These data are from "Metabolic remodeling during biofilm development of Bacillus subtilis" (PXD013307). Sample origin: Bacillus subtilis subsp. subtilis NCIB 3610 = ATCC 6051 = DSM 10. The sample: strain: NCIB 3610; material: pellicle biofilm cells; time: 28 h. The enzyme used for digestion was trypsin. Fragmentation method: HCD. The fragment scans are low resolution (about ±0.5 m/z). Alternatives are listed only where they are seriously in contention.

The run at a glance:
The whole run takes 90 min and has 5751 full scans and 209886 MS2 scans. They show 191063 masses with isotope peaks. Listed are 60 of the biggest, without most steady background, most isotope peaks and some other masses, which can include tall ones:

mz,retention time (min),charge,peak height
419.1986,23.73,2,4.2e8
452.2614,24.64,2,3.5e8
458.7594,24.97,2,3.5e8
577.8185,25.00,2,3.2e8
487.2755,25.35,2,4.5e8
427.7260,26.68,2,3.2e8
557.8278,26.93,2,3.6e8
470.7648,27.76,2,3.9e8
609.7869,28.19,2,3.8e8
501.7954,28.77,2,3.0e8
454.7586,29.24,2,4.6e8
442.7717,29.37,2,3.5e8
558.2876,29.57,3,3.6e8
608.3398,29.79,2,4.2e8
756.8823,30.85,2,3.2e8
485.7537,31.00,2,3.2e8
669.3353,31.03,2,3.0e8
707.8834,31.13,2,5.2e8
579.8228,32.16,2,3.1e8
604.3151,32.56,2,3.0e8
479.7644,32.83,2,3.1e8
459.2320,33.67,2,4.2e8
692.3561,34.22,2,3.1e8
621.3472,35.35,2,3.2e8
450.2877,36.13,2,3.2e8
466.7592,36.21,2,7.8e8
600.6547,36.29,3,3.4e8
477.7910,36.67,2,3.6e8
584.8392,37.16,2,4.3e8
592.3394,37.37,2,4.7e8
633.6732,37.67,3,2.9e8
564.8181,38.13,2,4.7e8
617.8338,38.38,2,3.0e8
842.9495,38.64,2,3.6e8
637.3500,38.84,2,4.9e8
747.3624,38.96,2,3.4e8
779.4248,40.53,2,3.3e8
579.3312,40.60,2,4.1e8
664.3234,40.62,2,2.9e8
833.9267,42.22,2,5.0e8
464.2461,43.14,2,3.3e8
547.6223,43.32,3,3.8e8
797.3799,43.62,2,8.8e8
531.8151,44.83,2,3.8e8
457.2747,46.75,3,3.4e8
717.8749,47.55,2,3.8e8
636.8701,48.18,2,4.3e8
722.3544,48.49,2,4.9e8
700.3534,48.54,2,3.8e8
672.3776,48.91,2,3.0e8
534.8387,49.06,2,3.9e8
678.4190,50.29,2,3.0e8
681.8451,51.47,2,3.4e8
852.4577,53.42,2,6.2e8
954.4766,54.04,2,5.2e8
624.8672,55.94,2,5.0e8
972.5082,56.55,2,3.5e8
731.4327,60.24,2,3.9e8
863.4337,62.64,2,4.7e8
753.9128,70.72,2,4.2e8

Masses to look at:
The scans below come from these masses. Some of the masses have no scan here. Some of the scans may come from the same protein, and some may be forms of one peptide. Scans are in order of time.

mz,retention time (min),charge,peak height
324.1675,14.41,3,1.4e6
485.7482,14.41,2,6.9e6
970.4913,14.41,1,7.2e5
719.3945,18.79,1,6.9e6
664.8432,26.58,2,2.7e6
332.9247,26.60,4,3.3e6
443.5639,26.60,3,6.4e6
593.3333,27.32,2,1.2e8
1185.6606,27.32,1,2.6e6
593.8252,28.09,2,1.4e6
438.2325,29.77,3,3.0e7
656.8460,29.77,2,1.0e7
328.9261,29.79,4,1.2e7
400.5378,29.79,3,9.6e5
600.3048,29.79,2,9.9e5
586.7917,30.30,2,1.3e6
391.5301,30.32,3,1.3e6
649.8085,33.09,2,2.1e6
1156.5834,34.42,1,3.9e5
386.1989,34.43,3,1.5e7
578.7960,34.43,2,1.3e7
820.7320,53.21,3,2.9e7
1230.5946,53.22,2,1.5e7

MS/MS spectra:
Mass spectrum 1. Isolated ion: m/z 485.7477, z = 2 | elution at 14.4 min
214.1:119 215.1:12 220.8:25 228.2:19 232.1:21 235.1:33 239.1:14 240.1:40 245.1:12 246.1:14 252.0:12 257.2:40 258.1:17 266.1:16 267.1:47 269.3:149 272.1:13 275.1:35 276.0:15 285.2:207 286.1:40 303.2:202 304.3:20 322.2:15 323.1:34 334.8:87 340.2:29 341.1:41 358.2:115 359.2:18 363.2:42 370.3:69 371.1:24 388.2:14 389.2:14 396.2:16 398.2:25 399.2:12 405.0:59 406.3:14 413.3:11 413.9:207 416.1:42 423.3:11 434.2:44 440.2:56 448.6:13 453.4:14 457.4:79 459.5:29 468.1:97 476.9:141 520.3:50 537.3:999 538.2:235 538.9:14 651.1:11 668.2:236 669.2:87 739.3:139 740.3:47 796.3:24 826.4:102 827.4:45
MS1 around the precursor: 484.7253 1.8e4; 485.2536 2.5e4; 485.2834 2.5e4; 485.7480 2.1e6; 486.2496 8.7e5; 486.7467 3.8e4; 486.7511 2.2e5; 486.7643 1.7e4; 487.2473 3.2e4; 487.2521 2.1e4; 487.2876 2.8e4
Fragment matches: 303.2 = y2 +KR | 440.2 = y3 +H | 537.3 = y4 +P | 269.3 = y4^2 | 739.3 = y6 +AM | 370.3 = y6^2 | 826.4 = y7 +S | 413.9 = y7^2 | 232.1 = b3 +GSS | 434.2 = b5 +AM | 668.2 = b7 +PH | 796.3 = b8 +K | 520.3 = y4-NH3 | 214.1 = b3-H2O | 416.1 = b5-H2O | 285.2 = y2-H2O or b4-H2O | 334.8 = y5^2 or b7^2 | 476.9 = parent-H2O^2 | 538.2 = y4 13C | 669.2 = b7 13C | 740.3 = y6 13C | 827.4 = y7 13C
Candidate sequences:
1. GSSAMPHKR (0.99)

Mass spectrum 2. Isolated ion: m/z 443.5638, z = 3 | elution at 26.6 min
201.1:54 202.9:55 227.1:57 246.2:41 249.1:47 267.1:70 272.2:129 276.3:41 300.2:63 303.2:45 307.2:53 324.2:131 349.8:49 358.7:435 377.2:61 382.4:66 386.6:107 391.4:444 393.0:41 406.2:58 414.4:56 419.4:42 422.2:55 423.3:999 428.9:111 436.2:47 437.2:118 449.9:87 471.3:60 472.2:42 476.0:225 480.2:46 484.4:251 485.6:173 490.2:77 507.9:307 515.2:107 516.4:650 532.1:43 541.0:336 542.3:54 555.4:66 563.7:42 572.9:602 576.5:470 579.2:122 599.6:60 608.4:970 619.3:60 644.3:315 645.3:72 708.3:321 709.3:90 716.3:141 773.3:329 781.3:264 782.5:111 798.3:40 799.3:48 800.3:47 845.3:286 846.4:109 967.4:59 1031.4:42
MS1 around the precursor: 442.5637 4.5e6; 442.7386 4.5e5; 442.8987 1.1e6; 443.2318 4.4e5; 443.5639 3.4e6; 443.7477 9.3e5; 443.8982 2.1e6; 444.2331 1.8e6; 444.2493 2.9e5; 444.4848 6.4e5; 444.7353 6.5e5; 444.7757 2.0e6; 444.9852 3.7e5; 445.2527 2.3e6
Fragment matches: 303.2 = y2 +KR | 449.9 = y3 +M[Oxidation] | 579.2 = y4 +E | 708.3 = y5 +E | 845.3 = y6 +H | 423.3 = y6^2 | 1031.4 = y7 +W | 516.4 = y7^2 | 572.9 = y8^2 +L | 608.4 = y9^2 +A | 484.4 = b4 | 709.3 = y5 13C | 846.4 = y6 13C
Candidate sequences:
1. LALWHEEM[Oxidation]KR (0.99)

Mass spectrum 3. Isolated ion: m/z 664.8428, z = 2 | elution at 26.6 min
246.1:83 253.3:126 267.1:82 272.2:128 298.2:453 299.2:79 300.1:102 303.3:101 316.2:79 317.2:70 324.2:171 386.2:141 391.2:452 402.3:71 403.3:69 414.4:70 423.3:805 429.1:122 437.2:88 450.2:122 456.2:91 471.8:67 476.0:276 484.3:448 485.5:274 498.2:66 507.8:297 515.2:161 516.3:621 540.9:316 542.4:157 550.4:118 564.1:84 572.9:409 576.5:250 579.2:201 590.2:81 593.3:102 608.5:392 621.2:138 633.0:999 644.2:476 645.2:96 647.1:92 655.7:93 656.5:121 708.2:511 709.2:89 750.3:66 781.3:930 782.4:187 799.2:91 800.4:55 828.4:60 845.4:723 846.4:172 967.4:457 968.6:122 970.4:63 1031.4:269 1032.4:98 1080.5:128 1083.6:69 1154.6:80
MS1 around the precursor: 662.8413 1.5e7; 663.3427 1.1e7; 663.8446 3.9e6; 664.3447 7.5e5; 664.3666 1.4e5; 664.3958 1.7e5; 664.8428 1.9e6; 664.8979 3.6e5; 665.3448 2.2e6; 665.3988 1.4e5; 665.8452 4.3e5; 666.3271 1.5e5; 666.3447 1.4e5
Same neutral mass as scan 2, in a different charge state and at about the same time. Recurring here: that scan's y4, y5, y6, y6^2, y7, y7^2, y8^2 and y9^2.
Fragment matches: 303.3 = y2 +KR | 450.2 = y3 +M[Oxidation] | 579.2 = y4 +E | 708.2 = y5 +E | 845.4 = y6 +H | 423.3 = y6^2 | 1031.4 = y7 +W | 516.3 = y7^2 | 572.9 = y8^2 +L | 608.5 = y9^2 +A | 298.2 = b3 +LAL | 484.3 = b4 +W | 750.3 = b6 +HE | 1154.6 = b9 +EM[Oxidation]K | 828.4 = y6-NH3 | 456.2 = a4 | 655.7 = parent-H2O^2 | 709.2 = y5 13C | 846.4 = y6 13C | 1032.4 = y7 13C
Candidate sequences:
1. LALWHEEM[Oxidation]KR (0.99)

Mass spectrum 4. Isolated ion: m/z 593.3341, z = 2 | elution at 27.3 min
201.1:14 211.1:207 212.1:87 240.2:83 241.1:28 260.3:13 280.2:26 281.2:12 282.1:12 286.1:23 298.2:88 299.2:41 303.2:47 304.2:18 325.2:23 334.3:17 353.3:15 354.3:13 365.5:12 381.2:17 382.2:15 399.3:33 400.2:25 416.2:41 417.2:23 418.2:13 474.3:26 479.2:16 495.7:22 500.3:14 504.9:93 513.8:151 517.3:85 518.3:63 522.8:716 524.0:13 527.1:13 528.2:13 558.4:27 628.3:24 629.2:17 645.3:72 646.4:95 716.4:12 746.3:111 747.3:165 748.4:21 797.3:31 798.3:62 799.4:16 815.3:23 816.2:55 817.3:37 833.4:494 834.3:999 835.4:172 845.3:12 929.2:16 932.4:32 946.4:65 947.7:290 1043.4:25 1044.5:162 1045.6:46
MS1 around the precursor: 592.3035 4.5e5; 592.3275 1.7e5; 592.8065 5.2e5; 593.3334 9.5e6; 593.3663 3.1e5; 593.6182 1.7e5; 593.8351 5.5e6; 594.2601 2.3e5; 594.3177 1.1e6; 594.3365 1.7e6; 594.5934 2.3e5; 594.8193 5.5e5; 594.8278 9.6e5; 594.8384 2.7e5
Fragment matches: 303.2 = y2 +QR | 416.2 = y3 +L | 517.3 = y4 +T | 645.3 = y5 +Q | 746.3 = y6 +T | 833.4 = y7 +S | 946.4 = y8 +I | 1043.4 = y9 +P | 522.8 = y9^2 | 240.2 = b3 +AAP | 286.1 = y2-NH3 | 628.3 = y5-NH3 | 815.3 = y7-H2O | 325.2 = a4
Candidate sequences:
1. AAPISTQTLQR (0.99)

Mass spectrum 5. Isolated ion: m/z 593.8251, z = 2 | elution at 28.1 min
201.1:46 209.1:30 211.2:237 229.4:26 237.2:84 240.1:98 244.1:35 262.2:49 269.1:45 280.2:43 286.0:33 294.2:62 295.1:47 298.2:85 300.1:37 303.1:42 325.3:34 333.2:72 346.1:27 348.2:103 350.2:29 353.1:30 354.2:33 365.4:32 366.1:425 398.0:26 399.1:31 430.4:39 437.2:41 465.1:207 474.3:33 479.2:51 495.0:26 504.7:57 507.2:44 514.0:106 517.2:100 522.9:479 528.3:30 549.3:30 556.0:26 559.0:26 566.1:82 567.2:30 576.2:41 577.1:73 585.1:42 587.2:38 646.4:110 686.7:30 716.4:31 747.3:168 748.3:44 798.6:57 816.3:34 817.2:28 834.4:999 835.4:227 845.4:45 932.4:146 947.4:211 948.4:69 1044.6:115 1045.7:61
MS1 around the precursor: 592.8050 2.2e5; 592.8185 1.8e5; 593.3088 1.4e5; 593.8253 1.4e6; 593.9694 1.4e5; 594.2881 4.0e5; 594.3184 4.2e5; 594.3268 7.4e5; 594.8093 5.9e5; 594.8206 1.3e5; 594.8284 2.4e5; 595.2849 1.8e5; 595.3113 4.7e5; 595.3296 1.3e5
Against scan 4, the neutral mass is about 0.98 Da heavier. Shared peaks include scan 4's b3, y2, y4 and y9^2.
Fragment matches: 303.1 = y2 +QR | 517.2 = y4 +TL | 646.4 = y5 +Q[Deamidated] | 747.3 = y6 +T | 834.4 = y7 +S | 947.4 = y8 +I | 1044.6 = y9 +P | 522.9 = y9^2 | 240.1 = b3 +AAP | 353.1 = b4 +I | 816.3 = y7-H2O | 325.3 = a4 | 748.3 = y6 13C | 835.4 = y7 13C | 948.4 = y8 13C | 1045.7 = y9 13C
Candidate sequences:
1. AAPISTQ[Deamidated]TLQR (0.98)

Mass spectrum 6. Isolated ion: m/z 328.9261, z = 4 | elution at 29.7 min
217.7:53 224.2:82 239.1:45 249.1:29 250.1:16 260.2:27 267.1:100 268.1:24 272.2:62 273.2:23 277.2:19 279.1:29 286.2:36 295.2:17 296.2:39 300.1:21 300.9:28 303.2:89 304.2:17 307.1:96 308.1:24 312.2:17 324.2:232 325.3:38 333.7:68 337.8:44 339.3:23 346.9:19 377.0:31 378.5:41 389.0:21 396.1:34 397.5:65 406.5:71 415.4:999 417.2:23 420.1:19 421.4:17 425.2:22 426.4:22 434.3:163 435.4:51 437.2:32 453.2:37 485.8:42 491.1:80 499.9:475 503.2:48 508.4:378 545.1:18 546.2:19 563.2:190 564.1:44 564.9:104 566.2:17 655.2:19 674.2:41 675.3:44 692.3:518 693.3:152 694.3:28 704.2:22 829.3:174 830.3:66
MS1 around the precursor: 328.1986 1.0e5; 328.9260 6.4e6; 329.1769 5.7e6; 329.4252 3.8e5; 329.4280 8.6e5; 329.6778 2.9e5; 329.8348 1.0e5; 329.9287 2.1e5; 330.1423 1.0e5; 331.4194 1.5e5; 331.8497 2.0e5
Against scan 2, the neutral mass is about 15.99 Da lighter. Shared peaks include that scan's y2. Shifted by that mass, divided by the ion's charge: scan 2's y3 to 434.3, y4 to 563.2, y5 to 692.3, y6 to 829.3, y6^2 to 415.4.
Fragment matches: 303.2 = y2 +KR | 434.3 = y3 +M | 563.2 = y4 +E | 692.3 = y5 +E | 829.3 = y6 +H | 415.4 = y6^2 | 508.4 = y7^2 +W | 564.9 = y8^2 +L | 435.4 = y3 13C | 564.1 = y4 13C | 693.3 = y5 13C | 830.3 = y6 13C
Candidate sequences:
1. LALWHEEMKR (0.99)

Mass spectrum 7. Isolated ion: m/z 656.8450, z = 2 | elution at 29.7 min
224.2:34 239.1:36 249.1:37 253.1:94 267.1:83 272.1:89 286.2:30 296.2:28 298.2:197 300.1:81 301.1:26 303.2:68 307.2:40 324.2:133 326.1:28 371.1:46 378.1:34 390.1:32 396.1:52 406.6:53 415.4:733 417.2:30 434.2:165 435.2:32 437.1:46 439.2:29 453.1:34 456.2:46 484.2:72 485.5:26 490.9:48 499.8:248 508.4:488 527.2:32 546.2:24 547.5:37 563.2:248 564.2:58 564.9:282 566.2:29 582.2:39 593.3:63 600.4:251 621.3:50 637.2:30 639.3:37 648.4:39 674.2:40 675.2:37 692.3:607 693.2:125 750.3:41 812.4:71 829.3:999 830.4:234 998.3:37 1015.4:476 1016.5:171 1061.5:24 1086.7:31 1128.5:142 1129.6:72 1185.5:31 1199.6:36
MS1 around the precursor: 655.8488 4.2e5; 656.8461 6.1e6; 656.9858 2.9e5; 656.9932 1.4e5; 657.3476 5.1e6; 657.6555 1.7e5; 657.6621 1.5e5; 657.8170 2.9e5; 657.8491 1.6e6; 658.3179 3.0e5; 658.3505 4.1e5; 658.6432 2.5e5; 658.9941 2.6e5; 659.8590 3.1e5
The same neutral mass as scan 6, at another charge and at about the same time. The peaks in common include that scan's y2, y3, y4, y5, y6, y6^2, y7^2 and y8^2.
Fragment matches: 303.2 = y2 +KR | 434.2 = y3 +M | 563.2 = y4 +E | 692.3 = y5 +E | 829.3 = y6 +H | 415.4 = y6^2 | 1015.4 = y7 +W | 508.4 = y7^2 | 1128.5 = y8 +L | 564.9 = y8^2 | 1199.6 = y9 +A | 600.4 = y9^2 | 298.2 = b3 +LAL | 484.2 = b4 +W | 621.3 = b5 +H | 750.3 = b6 +E | 286.2 = y2-NH3 | 417.2 = y3-NH3 | 546.2 = y4-NH3 | 812.4 = y6-NH3 | 456.2 = a4 | 593.3 = a5 | 435.2 = y3 13C | 564.2 = y4 13C | 693.2 = y5 13C | 830.4 = y6 13C | 1016.5 = y7 13C | 1129.6 = y8 13C
Candidate sequences:
1. LALWHEEMKR (0.99)

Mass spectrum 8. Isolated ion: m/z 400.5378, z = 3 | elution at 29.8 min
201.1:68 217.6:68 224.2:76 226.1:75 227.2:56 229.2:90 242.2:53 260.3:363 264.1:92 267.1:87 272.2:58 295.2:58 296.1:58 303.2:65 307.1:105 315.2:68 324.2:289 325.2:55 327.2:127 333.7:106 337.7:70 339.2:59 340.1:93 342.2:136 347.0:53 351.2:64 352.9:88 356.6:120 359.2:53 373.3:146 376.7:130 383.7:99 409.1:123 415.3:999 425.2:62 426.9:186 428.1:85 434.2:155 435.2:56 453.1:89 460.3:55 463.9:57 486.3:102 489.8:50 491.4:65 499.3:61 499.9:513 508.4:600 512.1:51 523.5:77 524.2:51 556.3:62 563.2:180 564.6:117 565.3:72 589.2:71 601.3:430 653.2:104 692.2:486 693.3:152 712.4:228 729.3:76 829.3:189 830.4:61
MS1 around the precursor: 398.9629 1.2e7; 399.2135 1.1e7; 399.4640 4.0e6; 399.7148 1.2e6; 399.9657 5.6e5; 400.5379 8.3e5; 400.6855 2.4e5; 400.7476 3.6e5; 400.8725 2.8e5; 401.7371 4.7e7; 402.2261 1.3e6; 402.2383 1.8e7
Compared with scan 6, this peptide measures about 113.08 Da lighter. The two peak together, so the shorter may have broken off the longer in the ion source. Shared peaks include scan 6's y2, y3, y4, y5, y6, y6^2, y7^2 and y8^2.
Fragment matches: 303.2 = y2 +KR | 434.2 = y3 +M | 563.2 = y4 +E | 692.2 = y5 +E | 829.3 = y6 +H | 415.3 = y6^2 | 508.4 = y7^2 +W | 564.6 = y8^2 +L | 383.7 = b6^2 | 435.2 = y3 13C | 693.3 = y5 13C | 830.4 = y6 13C
Candidate sequences:
1. ALWHEEMKR (0.99)

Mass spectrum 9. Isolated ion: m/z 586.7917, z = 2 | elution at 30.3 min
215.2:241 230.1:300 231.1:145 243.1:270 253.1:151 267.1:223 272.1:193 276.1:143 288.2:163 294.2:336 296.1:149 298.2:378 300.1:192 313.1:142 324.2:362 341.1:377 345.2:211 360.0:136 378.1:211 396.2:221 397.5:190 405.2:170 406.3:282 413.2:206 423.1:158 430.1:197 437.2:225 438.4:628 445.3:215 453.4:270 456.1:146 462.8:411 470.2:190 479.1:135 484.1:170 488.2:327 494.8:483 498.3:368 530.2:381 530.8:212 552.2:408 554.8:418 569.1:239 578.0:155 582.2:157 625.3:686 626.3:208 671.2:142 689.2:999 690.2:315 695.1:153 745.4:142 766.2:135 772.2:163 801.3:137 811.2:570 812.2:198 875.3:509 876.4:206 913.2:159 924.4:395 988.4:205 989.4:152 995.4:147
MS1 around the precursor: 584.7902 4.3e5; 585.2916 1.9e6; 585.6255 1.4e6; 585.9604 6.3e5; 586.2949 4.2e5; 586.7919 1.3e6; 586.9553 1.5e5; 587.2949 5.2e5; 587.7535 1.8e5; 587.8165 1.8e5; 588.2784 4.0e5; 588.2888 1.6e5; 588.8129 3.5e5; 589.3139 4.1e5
Compared with scan 2, this peptide measures about 156.10 Da lighter. The peaks in common include scan 2's b4. Shifted by that mass, divided by the ion's charge: that scan's y3 to 294.2 (y2 here), y4 to 423.1 (y3 here), y5 to 552.2 (y4 here), y6 to 689.2 (y5 here), y6^2 to 345.2 (y5^2 here).
Fragment matches: 294.2 = y2 +M[Oxidation]K | 423.1 = y3 +E | 552.2 = y4 +E | 689.2 = y5 +H | 345.2 = y5^2 | 875.3 = y6 +W | 438.4 = y6^2 | 988.4 = y7 +L | 494.8 = y7^2 | 530.2 = y8^2 +A | 298.2 = b3 +LAL | 484.1 = b4 +W | 578.0 = parent-H2O^2 | 690.2 = y5 13C | 876.4 = y6 13C | 989.4 = y7 13C
Candidate sequences:
1. LALWHEEM[Oxidation]K (0.99)

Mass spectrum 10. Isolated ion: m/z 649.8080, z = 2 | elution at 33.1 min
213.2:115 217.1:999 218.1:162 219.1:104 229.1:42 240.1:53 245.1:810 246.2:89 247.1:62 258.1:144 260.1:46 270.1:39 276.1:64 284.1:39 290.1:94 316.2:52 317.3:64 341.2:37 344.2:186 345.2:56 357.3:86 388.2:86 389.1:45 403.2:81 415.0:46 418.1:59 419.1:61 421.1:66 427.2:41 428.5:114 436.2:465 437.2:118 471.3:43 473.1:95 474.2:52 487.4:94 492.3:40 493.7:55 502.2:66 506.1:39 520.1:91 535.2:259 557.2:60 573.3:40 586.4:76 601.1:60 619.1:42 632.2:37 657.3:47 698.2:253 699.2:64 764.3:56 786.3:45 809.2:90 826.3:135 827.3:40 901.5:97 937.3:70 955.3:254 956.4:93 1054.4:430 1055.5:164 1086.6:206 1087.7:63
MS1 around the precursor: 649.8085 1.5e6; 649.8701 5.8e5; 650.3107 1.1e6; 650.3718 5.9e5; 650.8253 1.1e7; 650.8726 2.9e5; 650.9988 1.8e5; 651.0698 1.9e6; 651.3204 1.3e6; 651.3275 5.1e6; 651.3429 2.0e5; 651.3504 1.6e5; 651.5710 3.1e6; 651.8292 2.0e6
Fragment matches: 276.1 = y2 +EK | 436.2 = y3 +C[Carbamidomethyl] | 535.2 = y4 +V | 698.2 = y5 +Y | 826.3 = y6 +Q | 955.3 = y7 +E | 1054.4 = y8 +V | 245.1 = b2 +PF | 344.2 = b3 +V | 473.1 = b4 +E | 764.3 = b6 +QY | 258.1 = y2-H2O | 418.1 = y3-H2O | 419.1 = y3-NH3 | 809.2 = y6-NH3 | 937.3 = y7-H2O | 217.1 = a2 | 316.2 = a3 | 573.3 = a5 | 437.2 = y3 13C | 699.2 = y5 13C | 827.3 = y6 13C | 956.4 = y7 13C | 1055.5 = y8 13C
Candidate sequences:
1. PFVEQYVC[Carbamidomethyl]EK (0.99)

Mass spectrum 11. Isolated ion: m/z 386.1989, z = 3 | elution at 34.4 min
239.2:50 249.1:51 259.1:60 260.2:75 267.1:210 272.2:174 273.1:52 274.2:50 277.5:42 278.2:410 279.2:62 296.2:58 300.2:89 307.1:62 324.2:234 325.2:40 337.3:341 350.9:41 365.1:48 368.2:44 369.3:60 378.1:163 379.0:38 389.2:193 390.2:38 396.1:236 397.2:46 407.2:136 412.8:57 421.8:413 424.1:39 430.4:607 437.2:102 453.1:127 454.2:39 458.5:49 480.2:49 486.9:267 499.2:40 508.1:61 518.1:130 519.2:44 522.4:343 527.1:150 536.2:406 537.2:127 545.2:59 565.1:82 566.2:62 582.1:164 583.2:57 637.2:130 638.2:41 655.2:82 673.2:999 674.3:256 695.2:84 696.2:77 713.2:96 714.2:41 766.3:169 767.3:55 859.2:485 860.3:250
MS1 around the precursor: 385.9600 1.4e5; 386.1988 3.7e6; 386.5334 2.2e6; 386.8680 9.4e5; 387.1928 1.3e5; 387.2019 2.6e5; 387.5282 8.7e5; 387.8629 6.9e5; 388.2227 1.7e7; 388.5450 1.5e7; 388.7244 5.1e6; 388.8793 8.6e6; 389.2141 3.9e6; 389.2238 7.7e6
Relative to scan 9, this peptide measures about 15.99 Da lighter. Shifted by that mass, divided by the ion's charge: scan 9's y2 to 278.2, y3 to 407.2, y4 to 536.2, y5 to 673.2, y5^2 to 337.3.
Fragment matches: 278.2 = y2 +MK | 407.2 = y3 +E | 536.2 = y4 +E | 673.2 = y5 +H | 337.3 = y5^2 | 859.2 = y6 +W | 430.4 = y6^2 | 486.9 = y7^2 +L | 522.4 = y8^2 +A | 389.2 = y3-H2O | 390.2 = y3-H2O 13C | 537.2 = y4 13C | 674.3 = y5 13C | 860.3 = y6 13C
Candidate sequences:
1. LALWHEEMK (0.99)

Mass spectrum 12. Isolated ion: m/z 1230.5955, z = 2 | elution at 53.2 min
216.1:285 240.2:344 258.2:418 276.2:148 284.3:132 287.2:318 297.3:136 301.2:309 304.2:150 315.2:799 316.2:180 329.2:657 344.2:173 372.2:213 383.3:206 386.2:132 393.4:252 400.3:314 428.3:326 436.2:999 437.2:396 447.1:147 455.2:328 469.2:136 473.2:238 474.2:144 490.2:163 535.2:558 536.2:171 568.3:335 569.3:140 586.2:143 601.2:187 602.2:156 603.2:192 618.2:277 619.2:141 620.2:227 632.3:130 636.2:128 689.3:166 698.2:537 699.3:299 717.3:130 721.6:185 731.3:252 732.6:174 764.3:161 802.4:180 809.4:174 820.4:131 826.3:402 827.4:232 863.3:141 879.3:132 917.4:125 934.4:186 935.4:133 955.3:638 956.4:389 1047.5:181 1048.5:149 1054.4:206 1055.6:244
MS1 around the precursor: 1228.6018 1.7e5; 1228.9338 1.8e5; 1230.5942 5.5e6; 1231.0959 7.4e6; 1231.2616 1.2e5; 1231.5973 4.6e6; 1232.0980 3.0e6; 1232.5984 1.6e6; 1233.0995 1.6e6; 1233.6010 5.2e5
Relative to scan 10, the neutral mass is about 1161.57 Da heavier. Recurring here: that scan's y2, y3, y4, y5, y6, y7 and y8.
Fragment matches: 276.2 = y2 +EK | 436.2 = y3 +C[Carbamidomethyl] | 535.2 = y4 +V | 698.2 = y5 +Y | 826.3 = y6 +Q | 955.3 = y7 +E | 1054.4 = y8 +V | 258.2 = b3 +ISG | 329.2 = b4 +A | 428.3 = b5 +V | 586.2 = b7 +GT | 820.4 = b9 +YA | 934.4 = b10 +N | 1047.5 = b11 +I | 809.4 = y6-NH3 | 240.2 = b3-H2O | 568.3 = b7-H2O | 731.3 = b8-H2O | 802.4 = b9-H2O | 917.4 = b10-NH3 | 301.2 = a4 | 400.3 = a5 | 437.2 = y3 13C | 536.2 = y4 13C | 569.3 = b7-H2O 13C | 699.3 = y5 13C | 827.4 = y6 13C | 935.4 = b10 13C | 956.4 = y7 13C | 1048.5 = b11 13C
Candidate sequences:
1. ISGAVGTYANIDPFVEQYVC[Carbamidomethyl]EK (0.99)

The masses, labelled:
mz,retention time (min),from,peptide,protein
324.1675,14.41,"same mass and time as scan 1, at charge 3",GSSAMPHKR,purB
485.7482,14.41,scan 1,GSSAMPHKR,purB
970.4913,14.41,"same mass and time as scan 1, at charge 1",GSSAMPHKR,purB
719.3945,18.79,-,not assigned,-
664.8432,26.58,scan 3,LALWHEEM[Oxidation]KR,purB
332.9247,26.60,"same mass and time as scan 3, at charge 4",LALWHEEM[Oxidation]KR,purB
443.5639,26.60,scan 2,LALWHEEM[Oxidation]KR,purB
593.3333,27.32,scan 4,AAPISTQTLQR,purB
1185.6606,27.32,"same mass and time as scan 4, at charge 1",AAPISTQTLQR,purB
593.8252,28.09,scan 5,AAPISTQ[Deamidated]TLQR,purB
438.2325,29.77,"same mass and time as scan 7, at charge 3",LALWHEEMKR,purB
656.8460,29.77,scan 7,LALWHEEMKR,purB
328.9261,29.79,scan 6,LALWHEEMKR,purB
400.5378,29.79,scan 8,ALWHEEMKR,purB
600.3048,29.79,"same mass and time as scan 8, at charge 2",ALWHEEMKR,purB
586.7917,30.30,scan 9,LALWHEEM[Oxidation]K,purB
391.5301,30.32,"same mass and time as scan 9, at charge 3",LALWHEEM[Oxidation]K,purB
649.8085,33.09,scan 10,PFVEQYVC[Carbamidomethyl]EK,purB
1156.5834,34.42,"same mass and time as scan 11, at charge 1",LALWHEEMK,purB
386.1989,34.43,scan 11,LALWHEEMK,purB
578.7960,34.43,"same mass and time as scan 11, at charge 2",LALWHEEMK,purB
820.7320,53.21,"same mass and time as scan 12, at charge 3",ISGAVGTYANIDPFVEQYVC[Carbamidomethyl]EK,purB
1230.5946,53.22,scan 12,ISGAVGTYANIDPFVEQYVC[Carbamidomethyl]EK,purB

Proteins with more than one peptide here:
- Scans 1, 2, 3, 4, 5, 6, 7, 8, 9, 10, 11 and 12: 7 peptides of Adenylosuccinate lyase (purB, P12047). These scans cover residues 154-163, 180-201, 206-216 and 261-269 of its 431 residues.